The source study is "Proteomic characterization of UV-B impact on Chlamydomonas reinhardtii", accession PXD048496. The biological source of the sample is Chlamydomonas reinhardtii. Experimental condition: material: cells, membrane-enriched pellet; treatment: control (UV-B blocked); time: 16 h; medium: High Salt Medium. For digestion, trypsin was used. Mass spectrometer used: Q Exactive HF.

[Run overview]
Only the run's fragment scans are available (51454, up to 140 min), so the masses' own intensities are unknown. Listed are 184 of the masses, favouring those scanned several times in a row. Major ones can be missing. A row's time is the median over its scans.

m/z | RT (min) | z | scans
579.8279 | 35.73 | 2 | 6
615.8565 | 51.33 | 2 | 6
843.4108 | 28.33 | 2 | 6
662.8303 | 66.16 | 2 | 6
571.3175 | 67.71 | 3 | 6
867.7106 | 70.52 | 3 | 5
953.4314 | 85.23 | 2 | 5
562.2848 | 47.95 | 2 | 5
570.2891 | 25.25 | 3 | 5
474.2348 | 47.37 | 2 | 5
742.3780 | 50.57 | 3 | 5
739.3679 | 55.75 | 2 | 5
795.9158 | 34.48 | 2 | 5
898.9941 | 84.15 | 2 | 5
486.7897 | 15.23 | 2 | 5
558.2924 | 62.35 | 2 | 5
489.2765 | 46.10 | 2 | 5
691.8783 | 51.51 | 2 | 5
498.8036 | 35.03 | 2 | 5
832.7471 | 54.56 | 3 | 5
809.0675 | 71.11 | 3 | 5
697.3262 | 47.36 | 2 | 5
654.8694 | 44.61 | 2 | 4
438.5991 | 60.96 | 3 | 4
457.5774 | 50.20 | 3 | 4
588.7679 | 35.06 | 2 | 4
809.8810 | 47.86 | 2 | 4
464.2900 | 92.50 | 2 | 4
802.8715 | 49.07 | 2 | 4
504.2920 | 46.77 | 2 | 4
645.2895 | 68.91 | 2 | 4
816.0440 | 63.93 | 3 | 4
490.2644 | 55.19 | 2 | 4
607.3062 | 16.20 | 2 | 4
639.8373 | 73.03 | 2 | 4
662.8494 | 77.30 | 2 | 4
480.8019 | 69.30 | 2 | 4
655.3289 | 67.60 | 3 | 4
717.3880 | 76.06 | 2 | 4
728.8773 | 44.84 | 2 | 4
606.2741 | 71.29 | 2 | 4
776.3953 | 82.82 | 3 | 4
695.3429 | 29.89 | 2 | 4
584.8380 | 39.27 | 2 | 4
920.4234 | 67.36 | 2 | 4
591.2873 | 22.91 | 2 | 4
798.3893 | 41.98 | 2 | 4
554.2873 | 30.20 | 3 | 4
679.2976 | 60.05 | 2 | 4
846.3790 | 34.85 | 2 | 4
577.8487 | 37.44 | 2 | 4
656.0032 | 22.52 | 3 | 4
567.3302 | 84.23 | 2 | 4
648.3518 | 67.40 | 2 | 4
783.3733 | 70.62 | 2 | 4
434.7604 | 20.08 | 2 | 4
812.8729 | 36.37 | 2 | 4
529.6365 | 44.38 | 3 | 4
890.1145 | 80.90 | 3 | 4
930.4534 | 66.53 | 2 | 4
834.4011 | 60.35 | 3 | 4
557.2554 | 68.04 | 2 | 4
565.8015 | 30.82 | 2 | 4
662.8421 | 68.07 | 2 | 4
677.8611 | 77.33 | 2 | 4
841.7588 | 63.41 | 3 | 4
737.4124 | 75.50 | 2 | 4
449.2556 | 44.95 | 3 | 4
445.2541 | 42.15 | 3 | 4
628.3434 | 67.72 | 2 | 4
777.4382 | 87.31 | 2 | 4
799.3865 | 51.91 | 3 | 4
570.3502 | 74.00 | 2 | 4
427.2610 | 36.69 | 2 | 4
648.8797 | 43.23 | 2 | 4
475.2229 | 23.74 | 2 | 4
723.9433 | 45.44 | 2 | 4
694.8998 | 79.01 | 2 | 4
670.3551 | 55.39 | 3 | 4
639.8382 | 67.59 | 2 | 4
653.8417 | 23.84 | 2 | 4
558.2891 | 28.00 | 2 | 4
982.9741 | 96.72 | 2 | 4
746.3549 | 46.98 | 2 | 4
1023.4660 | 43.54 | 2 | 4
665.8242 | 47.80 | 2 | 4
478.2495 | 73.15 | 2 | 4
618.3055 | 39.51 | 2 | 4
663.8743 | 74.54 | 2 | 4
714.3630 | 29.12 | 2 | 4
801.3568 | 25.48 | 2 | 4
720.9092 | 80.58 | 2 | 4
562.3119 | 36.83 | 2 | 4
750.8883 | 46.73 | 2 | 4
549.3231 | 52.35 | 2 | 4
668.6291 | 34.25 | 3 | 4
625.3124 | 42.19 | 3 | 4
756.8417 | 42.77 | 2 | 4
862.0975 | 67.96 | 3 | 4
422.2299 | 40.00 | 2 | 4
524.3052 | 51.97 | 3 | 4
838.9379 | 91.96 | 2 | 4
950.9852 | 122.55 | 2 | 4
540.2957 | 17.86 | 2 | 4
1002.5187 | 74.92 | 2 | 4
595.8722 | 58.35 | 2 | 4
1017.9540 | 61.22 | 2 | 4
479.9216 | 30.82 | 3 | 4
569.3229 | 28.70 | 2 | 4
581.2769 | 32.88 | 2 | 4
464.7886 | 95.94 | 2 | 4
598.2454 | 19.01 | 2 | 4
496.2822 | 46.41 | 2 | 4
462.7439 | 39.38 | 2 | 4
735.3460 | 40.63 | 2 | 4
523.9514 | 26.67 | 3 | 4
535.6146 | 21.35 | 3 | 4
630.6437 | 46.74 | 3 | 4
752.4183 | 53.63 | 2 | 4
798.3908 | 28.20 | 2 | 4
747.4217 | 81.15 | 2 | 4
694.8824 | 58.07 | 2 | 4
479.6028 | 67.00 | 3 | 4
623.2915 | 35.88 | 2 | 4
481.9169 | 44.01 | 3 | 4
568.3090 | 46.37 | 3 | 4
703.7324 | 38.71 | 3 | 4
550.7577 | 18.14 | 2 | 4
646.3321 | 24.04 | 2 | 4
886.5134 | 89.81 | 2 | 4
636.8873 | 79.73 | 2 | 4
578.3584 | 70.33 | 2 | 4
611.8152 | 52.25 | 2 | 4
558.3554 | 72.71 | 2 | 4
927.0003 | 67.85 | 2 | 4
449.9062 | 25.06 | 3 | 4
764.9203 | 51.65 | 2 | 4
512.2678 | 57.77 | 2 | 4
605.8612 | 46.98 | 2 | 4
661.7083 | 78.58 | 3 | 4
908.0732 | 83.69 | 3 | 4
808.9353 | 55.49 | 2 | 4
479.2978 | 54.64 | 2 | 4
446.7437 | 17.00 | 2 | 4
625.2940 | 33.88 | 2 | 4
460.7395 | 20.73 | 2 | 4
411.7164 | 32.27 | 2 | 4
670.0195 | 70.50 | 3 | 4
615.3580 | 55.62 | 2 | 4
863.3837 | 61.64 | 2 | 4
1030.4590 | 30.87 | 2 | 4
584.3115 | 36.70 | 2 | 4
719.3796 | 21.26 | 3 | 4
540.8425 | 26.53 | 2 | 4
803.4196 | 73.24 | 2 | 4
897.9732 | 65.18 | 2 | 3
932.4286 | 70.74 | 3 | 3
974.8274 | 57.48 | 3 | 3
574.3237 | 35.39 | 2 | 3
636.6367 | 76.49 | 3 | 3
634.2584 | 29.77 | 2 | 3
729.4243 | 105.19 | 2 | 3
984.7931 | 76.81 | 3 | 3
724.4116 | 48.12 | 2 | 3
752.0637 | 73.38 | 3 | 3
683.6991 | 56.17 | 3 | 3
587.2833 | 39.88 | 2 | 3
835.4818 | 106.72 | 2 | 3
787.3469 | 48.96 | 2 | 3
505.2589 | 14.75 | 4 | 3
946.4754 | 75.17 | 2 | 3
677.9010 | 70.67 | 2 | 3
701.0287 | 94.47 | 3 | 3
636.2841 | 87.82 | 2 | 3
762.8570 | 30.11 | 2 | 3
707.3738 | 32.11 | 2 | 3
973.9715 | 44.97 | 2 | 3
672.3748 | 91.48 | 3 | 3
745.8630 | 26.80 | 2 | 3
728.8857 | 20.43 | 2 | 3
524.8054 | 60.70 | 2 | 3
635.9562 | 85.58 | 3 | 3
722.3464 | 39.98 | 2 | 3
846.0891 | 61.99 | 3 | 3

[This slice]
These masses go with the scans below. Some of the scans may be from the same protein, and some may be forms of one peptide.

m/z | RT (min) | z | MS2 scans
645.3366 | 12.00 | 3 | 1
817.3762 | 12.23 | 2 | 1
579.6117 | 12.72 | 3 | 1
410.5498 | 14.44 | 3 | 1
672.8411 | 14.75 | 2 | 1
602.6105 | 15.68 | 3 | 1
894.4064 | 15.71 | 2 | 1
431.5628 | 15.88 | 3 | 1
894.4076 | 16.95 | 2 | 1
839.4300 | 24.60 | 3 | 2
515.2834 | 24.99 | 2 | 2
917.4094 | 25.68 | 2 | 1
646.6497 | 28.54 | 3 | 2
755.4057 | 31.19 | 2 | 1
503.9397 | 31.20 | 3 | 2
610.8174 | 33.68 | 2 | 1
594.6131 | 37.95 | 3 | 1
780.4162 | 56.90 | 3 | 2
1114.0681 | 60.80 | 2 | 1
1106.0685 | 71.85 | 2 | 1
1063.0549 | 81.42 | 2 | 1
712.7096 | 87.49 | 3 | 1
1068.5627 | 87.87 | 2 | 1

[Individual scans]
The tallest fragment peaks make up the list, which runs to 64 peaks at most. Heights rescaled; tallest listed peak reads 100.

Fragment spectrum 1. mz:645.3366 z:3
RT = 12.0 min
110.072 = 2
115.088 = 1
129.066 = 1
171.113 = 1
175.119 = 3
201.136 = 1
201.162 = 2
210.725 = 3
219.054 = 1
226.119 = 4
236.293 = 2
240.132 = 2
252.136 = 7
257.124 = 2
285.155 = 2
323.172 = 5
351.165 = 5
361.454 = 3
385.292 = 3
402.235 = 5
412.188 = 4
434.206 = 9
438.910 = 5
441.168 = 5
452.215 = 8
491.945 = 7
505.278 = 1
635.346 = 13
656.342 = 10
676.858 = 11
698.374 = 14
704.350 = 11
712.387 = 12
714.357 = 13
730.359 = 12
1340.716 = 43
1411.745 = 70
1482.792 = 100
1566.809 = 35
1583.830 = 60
ID: [Gln->pyro-Glu]-QPAATAAATTQGSRPGRPGR [0.90]
Source protein: Uncharacterized protein (CHLRE_06g255950v5, A0A2K3DMD4)
Marked peaks: y15+ = 1482.79; y14+ = 1411.75; y16+ = 1583.83; y13+ = 1340.72; y16-NH3+ = 1566.81; y12++ = 635.35; b5-H2O+ = 434.21; b5+ = 452.22; a3+ = 252.14; b4+ = 351.17; a4+ = 323.17; y1+ = 175.12; int. PAA = 240.13

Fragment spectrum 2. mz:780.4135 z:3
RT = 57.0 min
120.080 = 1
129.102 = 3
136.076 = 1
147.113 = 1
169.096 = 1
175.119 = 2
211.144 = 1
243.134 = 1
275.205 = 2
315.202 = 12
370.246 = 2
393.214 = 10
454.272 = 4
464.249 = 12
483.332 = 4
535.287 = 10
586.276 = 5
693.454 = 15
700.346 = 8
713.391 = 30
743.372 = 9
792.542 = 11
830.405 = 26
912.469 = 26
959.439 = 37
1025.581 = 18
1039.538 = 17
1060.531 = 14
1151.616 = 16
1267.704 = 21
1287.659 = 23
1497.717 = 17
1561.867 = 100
ID: KLGIAPIVMSAGELESGNAGEPAK [0.90]
Source protein: Ribulose bisphosphate carboxylase/oxygenase activase, chloroplastic (P23489)
Marked peaks: y10+ = 959.44; y9+ = 830.41; b13+ = 1267.70; b7+ = 693.45; y3+ = 315.20; b8+ = 792.54; y8+ = 743.37; b5+ = 483.33; y1-H2O+ = 129.10; y1+ = 147.11

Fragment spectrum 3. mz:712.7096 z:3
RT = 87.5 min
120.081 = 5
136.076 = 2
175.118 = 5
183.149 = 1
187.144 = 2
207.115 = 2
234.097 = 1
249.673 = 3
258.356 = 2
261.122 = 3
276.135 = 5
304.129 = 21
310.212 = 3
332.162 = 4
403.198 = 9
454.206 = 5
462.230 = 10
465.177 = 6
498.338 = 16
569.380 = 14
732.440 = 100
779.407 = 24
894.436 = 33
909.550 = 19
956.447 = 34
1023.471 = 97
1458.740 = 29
ID: VPIVC[Carbamidomethyl]TGNDFSTLYAPLIR [0.90]
Source protein: Ribulose bisphosphate carboxylase/oxygenase activase, chloroplastic (P23489)
Marked peaks: y6+ = 732.44; b9+ = 956.45; y4+ = 498.34; y5+ = 569.38; F immonium = 120.08; y1+ = 175.12; int. YAP = 332.16; y4++ = 249.67; b3+ = 310.21; Y immonium = 136.08

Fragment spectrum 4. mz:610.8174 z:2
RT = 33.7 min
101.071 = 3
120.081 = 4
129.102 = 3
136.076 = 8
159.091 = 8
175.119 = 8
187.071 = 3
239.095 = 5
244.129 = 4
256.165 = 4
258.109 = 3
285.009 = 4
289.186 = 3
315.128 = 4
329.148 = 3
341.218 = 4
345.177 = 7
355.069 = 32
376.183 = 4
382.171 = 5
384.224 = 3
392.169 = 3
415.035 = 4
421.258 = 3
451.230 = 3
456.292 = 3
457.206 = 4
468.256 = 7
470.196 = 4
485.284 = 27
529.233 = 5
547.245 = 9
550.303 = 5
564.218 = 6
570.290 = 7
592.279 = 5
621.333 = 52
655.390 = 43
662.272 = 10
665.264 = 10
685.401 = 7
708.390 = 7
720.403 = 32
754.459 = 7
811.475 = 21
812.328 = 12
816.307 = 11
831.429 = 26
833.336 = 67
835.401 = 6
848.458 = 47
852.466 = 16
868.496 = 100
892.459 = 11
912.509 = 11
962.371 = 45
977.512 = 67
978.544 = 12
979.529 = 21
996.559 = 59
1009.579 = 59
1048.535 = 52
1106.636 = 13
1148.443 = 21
ID: TAAEQVAEFVR [0.99]
Source protein: Uncharacterized protein (CHLRE_03g180000v5, A0A2K3DXP4)
Marked peaks: y8+ = 977.51; y9+ = 1048.54; y5+ = 621.33; y7+ = 848.46; y6+ = 720.40; y7-NH3+ = 831.43; y1+ = 175.12; y4+ = 550.30; b3+ = 244.13; F immonium = 120.08; y3+ = 421.26; Q immonium = 101.07
Probable second peptide in the scan: GEQAALIWEGNDENER [z=3] - b2+ = 187.07; b3+ = 315.13; b5+ = 457.21; y4+ = 547.25; b6+ = 570.29; y5+ = 662.27; y7+ = 833.34

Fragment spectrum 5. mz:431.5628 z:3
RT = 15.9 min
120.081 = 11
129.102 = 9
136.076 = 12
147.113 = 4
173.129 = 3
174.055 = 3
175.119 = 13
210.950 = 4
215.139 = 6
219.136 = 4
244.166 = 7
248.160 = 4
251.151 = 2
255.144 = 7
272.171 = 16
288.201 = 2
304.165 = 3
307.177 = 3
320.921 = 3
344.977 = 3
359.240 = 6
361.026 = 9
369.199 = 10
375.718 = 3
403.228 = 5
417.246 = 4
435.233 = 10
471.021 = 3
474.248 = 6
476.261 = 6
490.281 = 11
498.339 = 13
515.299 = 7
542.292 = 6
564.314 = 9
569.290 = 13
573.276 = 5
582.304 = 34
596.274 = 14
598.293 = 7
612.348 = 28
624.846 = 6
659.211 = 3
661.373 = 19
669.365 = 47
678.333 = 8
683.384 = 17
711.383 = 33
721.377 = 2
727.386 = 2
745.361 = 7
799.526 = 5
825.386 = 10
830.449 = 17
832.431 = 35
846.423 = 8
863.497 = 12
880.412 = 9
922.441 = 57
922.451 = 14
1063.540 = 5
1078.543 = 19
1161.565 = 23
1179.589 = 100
ID: LTRPGGEFYPR [0.99]
Source protein: 4-alpha-glucanotransferase (CHLRE_02g095126v5, A0A2K3E1T5)
Marked peaks: y10+ = 1179.59; y8+ = 922.44; y4+ = 582.30; b7+ = 711.38; y10-H2O+ = 1161.57; y9+ = 1078.54; a7+ = 683.38; y2+ = 272.17; y1+ = 175.12; Y immonium = 136.08; F immonium = 120.08; y7+ = 825.39; y3+ = 435.23; y2-NH3+ = 255.14; b2+ = 215.14

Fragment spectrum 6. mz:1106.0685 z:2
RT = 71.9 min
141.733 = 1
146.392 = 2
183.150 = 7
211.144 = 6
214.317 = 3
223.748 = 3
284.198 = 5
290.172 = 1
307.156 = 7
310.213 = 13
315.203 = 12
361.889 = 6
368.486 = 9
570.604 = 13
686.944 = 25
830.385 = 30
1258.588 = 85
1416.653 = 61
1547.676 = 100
ID: LGIAPIVMSAGELESGNAGEPAK [0.90]
Source protein: Ribulose bisphosphate carboxylase/oxygenase activase, chloroplastic (P23489)
Marked peaks: y16+ = 1547.68; y13+ = 1258.59; y15+ = 1416.65; y9+ = 830.39; int. PIV = 310.21; y3+ = 315.20; int. PI-CO = 183.15; int. PI = 211.14; b3+ = 284.20

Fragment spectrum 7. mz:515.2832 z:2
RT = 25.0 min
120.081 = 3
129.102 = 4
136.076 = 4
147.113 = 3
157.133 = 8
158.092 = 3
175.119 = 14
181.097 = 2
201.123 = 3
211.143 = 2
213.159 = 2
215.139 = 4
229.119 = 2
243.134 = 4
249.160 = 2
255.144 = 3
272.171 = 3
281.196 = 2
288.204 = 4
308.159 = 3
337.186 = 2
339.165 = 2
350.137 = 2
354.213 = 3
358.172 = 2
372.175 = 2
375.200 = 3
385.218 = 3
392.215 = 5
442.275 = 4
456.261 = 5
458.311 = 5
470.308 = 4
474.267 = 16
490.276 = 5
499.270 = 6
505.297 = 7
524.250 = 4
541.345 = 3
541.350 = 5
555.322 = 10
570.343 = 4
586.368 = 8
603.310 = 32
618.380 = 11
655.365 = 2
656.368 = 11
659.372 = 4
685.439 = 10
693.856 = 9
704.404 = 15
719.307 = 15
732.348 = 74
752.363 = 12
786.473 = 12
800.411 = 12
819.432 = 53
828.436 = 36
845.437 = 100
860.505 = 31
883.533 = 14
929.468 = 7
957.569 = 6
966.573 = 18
ID: ALLEEVAER [0.99]
Source protein: Uncharacterized protein (CHLRE_03g180000v5, A0A2K3DXP4)
Marked peaks: y7+ = 845.44; y6+ = 732.35; y5+ = 603.31; y4+ = 474.27; y1+ = 175.12; a2+ = 157.13; y4-H2O+ = 456.26; y3+ = 375.20; y1-NH3+ = 158.09; y3-NH3+ = 358.17; b6+ = 655.37; int. LEE = 372.18

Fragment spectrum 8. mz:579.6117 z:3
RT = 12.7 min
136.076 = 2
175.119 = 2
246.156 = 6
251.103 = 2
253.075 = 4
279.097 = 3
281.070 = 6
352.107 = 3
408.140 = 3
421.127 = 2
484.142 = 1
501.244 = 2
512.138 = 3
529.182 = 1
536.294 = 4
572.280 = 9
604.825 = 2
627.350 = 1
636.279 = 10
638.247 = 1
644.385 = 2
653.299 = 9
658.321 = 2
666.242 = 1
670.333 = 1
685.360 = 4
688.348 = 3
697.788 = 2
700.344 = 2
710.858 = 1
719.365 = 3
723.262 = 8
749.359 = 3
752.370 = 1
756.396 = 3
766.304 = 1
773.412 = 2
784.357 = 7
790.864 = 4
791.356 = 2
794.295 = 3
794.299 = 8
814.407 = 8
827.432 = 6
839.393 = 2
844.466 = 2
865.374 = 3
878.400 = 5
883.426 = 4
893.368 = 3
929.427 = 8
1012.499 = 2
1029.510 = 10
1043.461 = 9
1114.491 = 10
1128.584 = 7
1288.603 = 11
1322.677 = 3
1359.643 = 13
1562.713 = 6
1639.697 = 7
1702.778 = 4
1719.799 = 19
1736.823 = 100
ID: C[Pyro-carbamidomethyl]RDNHGAVAEEALRR [0.75]
Source protein: Uncharacterized protein (CHLRE_09g388200v5, A8IZK3), if the peptide is right
Marked peaks: prec+ = 1736.82; b7+ = 794.30; b6+ = 723.26; y7-NH3+ = 827.43; b14+ = 1562.71; y10++ = 536.29; b8+ = 893.37; y13++ = 719.37; y12+ = 1322.68; a8+ = 865.37; y6-NH3+ = 756.40; y5+ = 644.39; y1+ = 175.12; y7+ = 844.47; y11++ = 604.83; b5+ = 666.24; a5+ = 638.25; a7+ = 766.30; b4+ = 529.18; y5-NH3+ = 627.35; y13-NH3++ = 710.86

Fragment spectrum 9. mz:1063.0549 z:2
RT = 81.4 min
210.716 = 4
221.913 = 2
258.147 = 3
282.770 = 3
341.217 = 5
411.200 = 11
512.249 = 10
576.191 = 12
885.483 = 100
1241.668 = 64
ID: [Gln->pyro-Glu]-QWITDTGVDKIGQQLVNAR [0.60]
Source protein: Ribulose bisphosphate carboxylase/oxygenase activase, chloroplastic (P23489), if the peptide is right
Marked peaks: y8+ = 885.48; b3+ = 411.20; b4+ = 512.25; int. QLV = 341.22; int. TGV = 258.15

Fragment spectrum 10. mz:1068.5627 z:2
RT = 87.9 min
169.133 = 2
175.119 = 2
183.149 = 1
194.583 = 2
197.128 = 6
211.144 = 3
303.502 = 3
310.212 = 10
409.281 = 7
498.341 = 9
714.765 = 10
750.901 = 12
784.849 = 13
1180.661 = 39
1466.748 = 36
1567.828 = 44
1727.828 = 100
Same neutral mass as scan 3, at another charge and at about the same time. Shared peaks include that scan's b3+, y1+ and y4+.
ID: VPIVC[Carbamidomethyl]TGNDFSTLYAPLIR [0.90]
Source protein: Ribulose bisphosphate carboxylase/oxygenase activase, chloroplastic (P23489)
Marked peaks: y15+ = 1727.83; y14+ = 1567.83; y10+ = 1180.66; y13+ = 1466.75; b3+ = 310.21; y4+ = 498.34; b4+ = 409.28; b2+ = 197.13; int. PI = 211.14; y1+ = 175.12; a2+ = 169.13; int. PI-CO = 183.15

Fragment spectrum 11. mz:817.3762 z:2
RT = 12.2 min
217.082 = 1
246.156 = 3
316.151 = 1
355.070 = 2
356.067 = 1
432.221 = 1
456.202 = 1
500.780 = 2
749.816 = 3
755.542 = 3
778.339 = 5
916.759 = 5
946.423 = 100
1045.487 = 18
ID: SEVNSAVPASGSDADAR selected as M+1 [0.90]
Source protein: Uncharacterized protein (CHLRE_03g180000v5, A0A2K3DXP4)
Marked peaks: y10+ = 946.42; y11+ = 1045.49; y8+ = 778.34; y2+ = 246.16; b3+ = 316.15; y4+ = 432.22; b2+ = 217.08

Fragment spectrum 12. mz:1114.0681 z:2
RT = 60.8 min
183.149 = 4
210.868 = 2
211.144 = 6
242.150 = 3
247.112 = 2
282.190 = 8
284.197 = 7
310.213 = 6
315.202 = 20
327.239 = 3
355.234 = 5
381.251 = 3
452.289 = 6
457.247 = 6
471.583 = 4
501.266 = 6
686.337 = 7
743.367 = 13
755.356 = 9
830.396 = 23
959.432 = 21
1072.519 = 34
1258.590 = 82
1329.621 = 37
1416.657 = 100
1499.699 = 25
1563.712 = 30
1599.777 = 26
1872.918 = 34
Compared with scan 6, the neutral mass is about 16.00 Da heavier. The peaks in common include that scan's b3+, y3+, y9+, y13+ and y15+.
ID: LGIAPIVM[Oxidation]SAGELESGNAGEPAK [0.99]
Source protein: Ribulose bisphosphate carboxylase/oxygenase activase, chloroplastic (P23489)
Marked peaks: y15+ = 1416.66; y13+ = 1258.59; y14+ = 1329.62; y11+ = 1072.52; y19+ = 1872.92; y16+ = 1563.71; y16-CH4SO+ = 1499.70; y9+ = 830.40; y10+ = 959.43; y3+ = 315.20; y8+ = 743.37; b3+ = 284.20; y7+ = 686.34; int. PIV = 310.21; y5+ = 501.27; int. PIVM[Oxidation] = 457.25; int. PI = 211.14; b5+ = 452.29; b4+ = 355.23; int. PI-CO = 183.15; int. APIV = 381.25; a4+ = 327.24; int. GIA = 242.15; int. VM[Oxidation] = 247.11

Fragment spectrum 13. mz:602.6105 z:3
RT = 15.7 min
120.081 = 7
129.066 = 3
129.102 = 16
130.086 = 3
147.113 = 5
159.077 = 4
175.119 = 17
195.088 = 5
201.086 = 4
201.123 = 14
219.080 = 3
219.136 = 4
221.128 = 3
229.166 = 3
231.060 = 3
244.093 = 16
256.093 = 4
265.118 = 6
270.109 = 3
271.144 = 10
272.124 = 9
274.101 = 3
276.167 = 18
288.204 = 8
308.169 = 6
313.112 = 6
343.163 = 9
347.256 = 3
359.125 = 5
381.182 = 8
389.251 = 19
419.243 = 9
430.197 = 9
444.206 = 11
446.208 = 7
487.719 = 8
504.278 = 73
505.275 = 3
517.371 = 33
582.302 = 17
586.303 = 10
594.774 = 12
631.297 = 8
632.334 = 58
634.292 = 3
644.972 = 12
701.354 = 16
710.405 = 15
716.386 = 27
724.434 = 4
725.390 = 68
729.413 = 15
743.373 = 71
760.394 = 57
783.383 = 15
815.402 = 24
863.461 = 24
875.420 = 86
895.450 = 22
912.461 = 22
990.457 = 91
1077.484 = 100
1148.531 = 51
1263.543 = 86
ID: SIDAGVDASDDQQDITR [0.99]
Source protein: Ribulose bisphosphate carboxylase/oxygenase activase, chloroplastic (P23489)
Marked peaks: y9+ = 1077.48; y8+ = 990.46; y11+ = 1263.54; y7+ = 875.42; y4+ = 504.28; y6-NH3+ = 743.37; y5+ = 632.33; y6+ = 760.39; y10+ = 1148.53; y3+ = 389.25; y2+ = 276.17; y1+ = 175.12; int. DQ = 244.09; b2+ = 201.12; b5+ = 444.21; int. GVD = 272.12; int. DAGV = 343.16; int. AS = 159.08; int. DD = 231.06; int. AG = 129.07

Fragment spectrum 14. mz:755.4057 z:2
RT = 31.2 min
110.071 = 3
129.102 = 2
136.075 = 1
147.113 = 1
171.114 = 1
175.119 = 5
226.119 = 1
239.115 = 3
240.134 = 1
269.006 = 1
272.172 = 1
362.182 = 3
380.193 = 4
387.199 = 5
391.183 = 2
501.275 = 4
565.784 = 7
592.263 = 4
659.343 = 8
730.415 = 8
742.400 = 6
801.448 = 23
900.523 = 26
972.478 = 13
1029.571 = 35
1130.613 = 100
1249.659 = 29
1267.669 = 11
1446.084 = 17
ID: EIHTEVANVASALR [0.99]
Source protein: Long-chain-fatty-acid--CoA ligase (CHLRE_13g566650v5, A0A2K3CZB0)
Marked peaks: y11+ = 1130.61; y10+ = 1029.57; y12-H2O+ = 1249.66; y9+ = 900.52; y8+ = 801.45; y12+ = 1267.67; y7+ = 730.42; b13-H2O++ = 659.34; y1+ = 175.12; b3+ = 380.19; b5-H2O+ = 592.26; H immonium = 110.07; int. HT = 239.12; b3-H2O+ = 362.18; int. VA = 171.11

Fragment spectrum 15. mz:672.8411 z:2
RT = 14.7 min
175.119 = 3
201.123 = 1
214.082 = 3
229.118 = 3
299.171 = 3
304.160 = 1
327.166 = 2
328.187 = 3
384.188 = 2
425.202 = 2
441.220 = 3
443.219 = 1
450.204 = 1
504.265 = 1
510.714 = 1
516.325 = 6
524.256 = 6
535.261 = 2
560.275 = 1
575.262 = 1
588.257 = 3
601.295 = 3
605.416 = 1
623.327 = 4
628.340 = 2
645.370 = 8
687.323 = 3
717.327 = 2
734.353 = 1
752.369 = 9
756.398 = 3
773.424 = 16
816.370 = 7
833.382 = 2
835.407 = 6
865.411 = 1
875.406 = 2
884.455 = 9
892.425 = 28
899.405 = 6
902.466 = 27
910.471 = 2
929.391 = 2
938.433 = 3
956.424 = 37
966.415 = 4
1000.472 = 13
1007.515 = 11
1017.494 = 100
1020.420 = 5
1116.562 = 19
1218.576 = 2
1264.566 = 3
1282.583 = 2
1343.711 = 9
ID: [Formyl]-SLVDEQENVKR [0.85]
Source protein: Ribulose bisphosphate carboxylase/oxygenase activase, chloroplastic (P23489)
Marked peaks: y8+ = 1017.49; y7+ = 902.47; y9+ = 1116.56; y6+ = 773.42; y8-NH3+ = 1000.47; y7-H2O+ = 884.46; y5+ = 645.37; y4+ = 516.33; b3+ = 328.19; y1+ = 175.12; b2+ = 229.12; y6-NH3+ = 756.40; y5-NH3+ = 628.34; b4-H2O+ = 425.20; a2+ = 201.12

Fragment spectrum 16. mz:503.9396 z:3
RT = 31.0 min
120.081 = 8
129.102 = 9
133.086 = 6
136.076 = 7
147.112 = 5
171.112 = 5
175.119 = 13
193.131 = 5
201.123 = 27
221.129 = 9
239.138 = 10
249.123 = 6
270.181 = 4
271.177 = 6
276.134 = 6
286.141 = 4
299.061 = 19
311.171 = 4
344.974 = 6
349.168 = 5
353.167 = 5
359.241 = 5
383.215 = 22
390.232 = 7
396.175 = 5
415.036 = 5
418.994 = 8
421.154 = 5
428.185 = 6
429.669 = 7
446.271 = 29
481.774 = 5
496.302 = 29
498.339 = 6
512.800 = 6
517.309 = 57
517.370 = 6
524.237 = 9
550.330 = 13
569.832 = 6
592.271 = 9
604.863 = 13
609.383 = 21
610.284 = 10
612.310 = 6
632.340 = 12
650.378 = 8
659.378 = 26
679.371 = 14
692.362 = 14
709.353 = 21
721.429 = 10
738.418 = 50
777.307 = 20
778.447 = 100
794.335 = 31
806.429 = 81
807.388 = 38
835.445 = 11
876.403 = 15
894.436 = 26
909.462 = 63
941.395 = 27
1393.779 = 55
ID: EIHTEVANVASALR [0.99]
Source protein: Long-chain-fatty-acid--CoA ligase (CHLRE_13g566650v5, A0A2K3CZB0)
Marked peaks: y5+ = 517.31; y4+ = 446.27; b8+ = 894.44; b6+ = 709.35; y1+ = 175.12; b5+ = 610.28; b5-H2O+ = 592.27; y2-NH3+ = 271.18; y3+ = 359.24

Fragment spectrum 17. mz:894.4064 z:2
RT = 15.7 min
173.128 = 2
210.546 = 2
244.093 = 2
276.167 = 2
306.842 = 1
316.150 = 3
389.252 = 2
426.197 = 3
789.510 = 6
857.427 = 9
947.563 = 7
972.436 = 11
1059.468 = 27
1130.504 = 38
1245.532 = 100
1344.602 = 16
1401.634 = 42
ID: SIDAGVDASDDQQD[Dehydrated]ITR [0.30]; else SIDAGVDASDD[Dehydrated]QQDITR [0.30]; else SIDAGVDASD[Dehydrated]DQQDITR [0.30]
These differ only in where the modification sits.
Source protein: Ribulose bisphosphate carboxylase/oxygenase activase, chloroplastic (P23489)
Marked peaks, taking the likeliest candidate: y11+ = 1245.53; y13+ = 1401.63; y10+ = 1130.50; y9+ = 1059.47; y12+ = 1344.60; y8+ = 972.44; b3+ = 316.15; b5-H2O+ = 426.20; a2+ = 173.13; y2+ = 276.17; y3+ = 389.25; int. DQ = 244.09

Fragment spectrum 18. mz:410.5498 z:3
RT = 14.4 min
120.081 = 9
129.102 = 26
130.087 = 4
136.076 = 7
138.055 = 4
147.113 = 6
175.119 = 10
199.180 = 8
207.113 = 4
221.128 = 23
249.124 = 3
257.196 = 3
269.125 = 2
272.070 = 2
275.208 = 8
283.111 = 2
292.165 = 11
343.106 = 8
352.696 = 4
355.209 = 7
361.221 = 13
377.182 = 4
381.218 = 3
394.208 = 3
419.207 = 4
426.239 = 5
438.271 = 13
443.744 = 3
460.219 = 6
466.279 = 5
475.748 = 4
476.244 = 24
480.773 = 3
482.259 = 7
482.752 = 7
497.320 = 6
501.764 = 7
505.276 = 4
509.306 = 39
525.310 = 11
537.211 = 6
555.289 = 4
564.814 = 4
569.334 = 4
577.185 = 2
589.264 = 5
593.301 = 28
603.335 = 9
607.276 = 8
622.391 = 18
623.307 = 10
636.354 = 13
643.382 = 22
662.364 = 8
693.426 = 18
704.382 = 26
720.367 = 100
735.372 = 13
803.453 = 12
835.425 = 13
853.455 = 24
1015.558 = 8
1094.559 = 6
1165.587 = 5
ID: TFQC[Carbamidomethyl]ALAYKK [0.99]
Source protein: Ribulose bisphosphate carboxylase/oxygenase activase, chloroplastic (P23489)
Marked peaks: y4+ = 509.31; y1-H2O+ = 129.10; y7+ = 853.46; a2+ = 221.13; y5+ = 622.39; y6+ = 693.43; y3+ = 438.27; F immonium = 120.08; y2+ = 275.21; y8-NH3++ = 482.75; Y immonium = 136.08; y1+ = 147.11; b4+ = 537.21; y1-NH3+ = 130.09; b3+ = 377.18; b2+ = 249.12; y2-H2O+ = 257.20

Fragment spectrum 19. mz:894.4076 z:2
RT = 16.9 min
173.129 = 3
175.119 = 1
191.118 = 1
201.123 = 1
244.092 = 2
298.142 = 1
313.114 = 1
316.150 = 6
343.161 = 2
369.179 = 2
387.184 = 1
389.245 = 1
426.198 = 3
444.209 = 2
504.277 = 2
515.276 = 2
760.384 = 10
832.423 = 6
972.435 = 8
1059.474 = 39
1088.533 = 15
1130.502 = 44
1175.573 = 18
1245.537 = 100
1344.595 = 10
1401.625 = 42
ID: SIDAGVDASD[Dehydrated]DQQDITR [0.45]; else SIDAGVDASDD[Dehydrated]QQDITR [0.45]
These differ only in where the modification sits.
Source protein: Ribulose bisphosphate carboxylase/oxygenase activase, chloroplastic (P23489)
Marked peaks, taking the likeliest candidate: y11+ = 1245.54; y10+ = 1130.50; y13+ = 1401.63; y9+ = 1059.47; y6+ = 760.38; y12+ = 1344.60; y8+ = 972.44; b3+ = 316.15; b5-H2O+ = 426.20; a2+ = 173.13; b5+ = 444.21; int. DQ = 244.09; int. DAGV = 343.16; b4-H2O+ = 369.18; y4+ = 504.28; b2+ = 201.12; y3+ = 389.25; b4+ = 387.18; b3-H2O+ = 298.14; y1+ = 175.12

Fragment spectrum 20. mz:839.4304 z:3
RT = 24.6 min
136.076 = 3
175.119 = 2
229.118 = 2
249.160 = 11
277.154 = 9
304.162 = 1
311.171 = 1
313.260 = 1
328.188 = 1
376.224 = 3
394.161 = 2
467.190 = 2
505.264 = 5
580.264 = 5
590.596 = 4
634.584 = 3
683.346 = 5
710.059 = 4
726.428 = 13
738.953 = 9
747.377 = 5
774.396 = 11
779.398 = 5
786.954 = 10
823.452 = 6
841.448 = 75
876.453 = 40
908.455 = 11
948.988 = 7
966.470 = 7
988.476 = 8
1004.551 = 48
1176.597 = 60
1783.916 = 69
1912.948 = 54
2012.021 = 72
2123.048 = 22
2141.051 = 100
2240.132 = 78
ID: YLVEVEPARPAN[Deamidated]GDKPSASPVYR [0.95]
Source protein: Long-chain-fatty-acid--CoA ligase (CHLRE_13g566650v5, A0A2K3CZB0)
Marked peaks: y20+ = 2141.05; y21+ = 2240.13; y19+ = 2012.02; y17+ = 1783.92; y11+ = 1176.60; y18+ = 1912.95; y9+ = 1004.55; y8+ = 876.45; y20-H2O+ = 2123.05; a2+ = 249.16; b2+ = 277.15; y21+++ = 747.38; y7+ = 779.40; b4+ = 505.26; Y immonium = 136.08; b3+ = 376.22; int. VE = 229.12; y1+ = 175.12; y5++ = 311.17; int. VEV = 328.19

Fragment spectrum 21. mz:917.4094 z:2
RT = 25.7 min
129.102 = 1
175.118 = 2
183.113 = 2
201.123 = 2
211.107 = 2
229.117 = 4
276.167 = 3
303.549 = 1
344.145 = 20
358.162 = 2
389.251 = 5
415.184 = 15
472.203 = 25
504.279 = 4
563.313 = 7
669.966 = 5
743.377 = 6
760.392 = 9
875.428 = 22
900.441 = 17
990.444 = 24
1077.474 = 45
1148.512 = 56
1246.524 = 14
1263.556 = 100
Against scan 13, the neutral mass is about 27.99 Da heavier. Shared peaks include that scan's y3+, y4+, y6+, y7+, y8+, y9+, y10+ and y11+. Shifted by that mass: that scan's b2+ to 229.12, b5+ to 472.20.
ID: [Formyl]-SIDAGVDASDDQQDITR [0.90]
Source protein: Ribulose bisphosphate carboxylase/oxygenase activase, chloroplastic (P23489)
Marked peaks: y11+ = 1263.56; y10+ = 1148.51; y9+ = 1077.47; b5+ = 472.20; y8+ = 990.44; y7+ = 875.43; b3+ = 344.15; b4+ = 415.18; y11-NH3+ = 1246.52; y6+ = 760.39; y6-NH3+ = 743.38; y3+ = 389.25; b2+ = 229.12; y4+ = 504.28; y2+ = 276.17; a2+ = 201.12; y1+ = 175.12; b2-H2O+ = 211.11

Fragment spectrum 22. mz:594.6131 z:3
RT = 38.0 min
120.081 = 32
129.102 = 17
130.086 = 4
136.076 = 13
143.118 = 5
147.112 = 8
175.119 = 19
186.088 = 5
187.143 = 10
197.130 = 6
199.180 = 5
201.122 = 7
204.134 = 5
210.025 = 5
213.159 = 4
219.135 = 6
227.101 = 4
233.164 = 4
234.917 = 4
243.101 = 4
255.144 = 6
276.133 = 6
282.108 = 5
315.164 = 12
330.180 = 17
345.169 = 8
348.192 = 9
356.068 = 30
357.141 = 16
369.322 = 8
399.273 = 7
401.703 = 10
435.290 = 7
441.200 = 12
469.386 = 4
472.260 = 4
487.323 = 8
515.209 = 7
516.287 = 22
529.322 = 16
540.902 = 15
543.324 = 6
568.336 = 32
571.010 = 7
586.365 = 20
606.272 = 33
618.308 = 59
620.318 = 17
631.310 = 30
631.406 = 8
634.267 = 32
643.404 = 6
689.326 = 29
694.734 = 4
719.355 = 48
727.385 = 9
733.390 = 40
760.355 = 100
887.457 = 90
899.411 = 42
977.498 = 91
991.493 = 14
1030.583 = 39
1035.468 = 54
ID: IGVC[Carbamidomethyl]M[Oxidation]GIFQEDNVQR [0.90]
Source protein: Ribulose bisphosphate carboxylase/oxygenase activase, chloroplastic (P23489)
Marked peaks: y6+ = 760.36; a6+ = 606.27; F immonium = 120.08; b6+ = 634.27; y5+ = 631.31; y4+ = 516.29; y1+ = 175.12; a2+ = 143.12

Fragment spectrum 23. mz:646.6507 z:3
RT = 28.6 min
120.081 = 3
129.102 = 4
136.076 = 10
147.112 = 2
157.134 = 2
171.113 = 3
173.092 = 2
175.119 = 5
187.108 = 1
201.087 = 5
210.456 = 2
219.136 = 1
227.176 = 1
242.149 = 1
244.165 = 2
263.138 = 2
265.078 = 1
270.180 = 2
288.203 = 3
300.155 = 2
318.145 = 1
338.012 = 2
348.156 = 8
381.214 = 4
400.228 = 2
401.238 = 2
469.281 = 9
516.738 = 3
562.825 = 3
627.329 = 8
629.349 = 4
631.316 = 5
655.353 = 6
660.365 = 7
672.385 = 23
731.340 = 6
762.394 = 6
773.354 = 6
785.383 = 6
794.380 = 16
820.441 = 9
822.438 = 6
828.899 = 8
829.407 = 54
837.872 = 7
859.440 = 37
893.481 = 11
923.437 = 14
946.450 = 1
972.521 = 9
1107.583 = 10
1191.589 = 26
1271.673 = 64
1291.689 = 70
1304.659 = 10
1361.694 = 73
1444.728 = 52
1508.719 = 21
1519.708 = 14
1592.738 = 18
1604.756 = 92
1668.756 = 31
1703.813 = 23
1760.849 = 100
ID: IGVC[Carbamidomethyl]M[Oxidation]GIFQEDNVQRR [0.99]
Source protein: Ribulose bisphosphate carboxylase/oxygenase activase, chloroplastic (P23489)
Marked peaks: y15-CH4SO+ = 1760.85; y13-CH4SO+ = 1604.76; y11+ = 1361.69; y12-CH4SO+ = 1444.73; y13+ = 1668.76; y9+ = 1191.59; y5+ = 672.39; y12+ = 1508.72; y10+ = 1304.66; y5-NH3+ = 655.35; y1+ = 175.12; F immonium = 120.08; b2+ = 171.11; b3+ = 270.18; int. M[Oxidation]GI = 318.15

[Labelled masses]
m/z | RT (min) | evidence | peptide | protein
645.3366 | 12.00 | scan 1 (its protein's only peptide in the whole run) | [Gln->pyro-Glu]-QPAATAAATTQGSRPGRPGR | Uncharacterized protein (A0A2K3DMD4) (rests on one peptide)
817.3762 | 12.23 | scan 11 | SEVNSAVPASGSDADAR selected as M+1 | Uncharacterized protein (A0A2K3DXP4)
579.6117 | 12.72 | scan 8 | C[Pyro-carbamidomethyl]RDNHGAVAEEALRR (uncertain) | Uncharacterized protein (A8IZK3), if the peptide is right
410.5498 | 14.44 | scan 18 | TFQC[Carbamidomethyl]ALAYKK | Ribulose bisphosphate carboxylase/oxygenase activase, chloroplastic (P23489)
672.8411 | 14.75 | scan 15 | [Formyl]-SLVDEQENVKR | Ribulose bisphosphate carboxylase/oxygenase activase, chloroplastic (P23489)
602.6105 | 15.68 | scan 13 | SIDAGVDASDDQQDITR | Ribulose bisphosphate carboxylase/oxygenase activase, chloroplastic (P23489)
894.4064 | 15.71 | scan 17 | SIDAGVDASDDQQD[Dehydrated]ITR (site uncertain) | Ribulose bisphosphate carboxylase/oxygenase activase, chloroplastic (P23489)
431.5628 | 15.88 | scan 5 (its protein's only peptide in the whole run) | LTRPGGEFYPR | 4-alpha-glucanotransferase (A0A2K3E1T5) (rests on one peptide)
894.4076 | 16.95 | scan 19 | SIDAGVDASD[Dehydrated]DQQDITR (site uncertain) | Ribulose bisphosphate carboxylase/oxygenase activase, chloroplastic (P23489)
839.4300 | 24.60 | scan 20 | YLVEVEPARPAN[Deamidated]GDKPSASPVYR | Long-chain-fatty-acid--CoA ligase (A0A2K3CZB0)
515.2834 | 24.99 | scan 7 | ALLEEVAER | Uncharacterized protein (A0A2K3DXP4)
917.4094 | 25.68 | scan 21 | [Formyl]-SIDAGVDASDDQQDITR | Ribulose bisphosphate carboxylase/oxygenase activase, chloroplastic (P23489)
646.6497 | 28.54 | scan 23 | IGVC[Carbamidomethyl]M[Oxidation]GIFQEDNVQRR | Ribulose bisphosphate carboxylase/oxygenase activase, chloroplastic (P23489)
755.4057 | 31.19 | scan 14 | EIHTEVANVASALR | Long-chain-fatty-acid--CoA ligase (A0A2K3CZB0)
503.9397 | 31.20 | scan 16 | EIHTEVANVASALR | Long-chain-fatty-acid--CoA ligase (A0A2K3CZB0)
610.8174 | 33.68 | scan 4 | TAAEQVAEFVR | Uncharacterized protein (A0A2K3DXP4)
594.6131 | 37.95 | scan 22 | IGVC[Carbamidomethyl]M[Oxidation]GIFQEDNVQR | Ribulose bisphosphate carboxylase/oxygenase activase, chloroplastic (P23489)
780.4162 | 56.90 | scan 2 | KLGIAPIVMSAGELESGNAGEPAK | Ribulose bisphosphate carboxylase/oxygenase activase, chloroplastic (P23489)
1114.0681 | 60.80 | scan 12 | LGIAPIVM[Oxidation]SAGELESGNAGEPAK | Ribulose bisphosphate carboxylase/oxygenase activase, chloroplastic (P23489)
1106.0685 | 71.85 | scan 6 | LGIAPIVMSAGELESGNAGEPAK | Ribulose bisphosphate carboxylase/oxygenase activase, chloroplastic (P23489)
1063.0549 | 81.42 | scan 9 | [Gln->pyro-Glu]-QWITDTGVDKIGQQLVNAR (uncertain) | Ribulose bisphosphate carboxylase/oxygenase activase, chloroplastic (P23489), if the peptide is right
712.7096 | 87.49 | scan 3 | VPIVC[Carbamidomethyl]TGNDFSTLYAPLIR | Ribulose bisphosphate carboxylase/oxygenase activase, chloroplastic (P23489)
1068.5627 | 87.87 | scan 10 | VPIVC[Carbamidomethyl]TGNDFSTLYAPLIR | Ribulose bisphosphate carboxylase/oxygenase activase, chloroplastic (P23489)

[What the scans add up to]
- Scans 2, 3, 6, 10, 12, 13, 15, 17, 18, 19, 21, 22 and 23: 8 peptides of Ribulose bisphosphate carboxylase/oxygenase activase, chloroplastic (P23489). These scans cover residues 45-61, 145-177, 251-269, 286-301 and 371-381 of its 408 residues. Scan 9 may belong here too.
- Scans 4, 7 and 11: 3 peptides of Uncharacterized protein (CHLRE_03g180000v5, A0A2K3DXP4). These scans cover residues 182-198 and 286-305 of its 331 residues.
- Scans 14, 16 and 20: 2 peptides of Long-chain-fatty-acid--CoA ligase (CHLRE_13g566650v5, A0A2K3CZB0). These scans cover residues 9-31 and 85-98 of its 686 residues.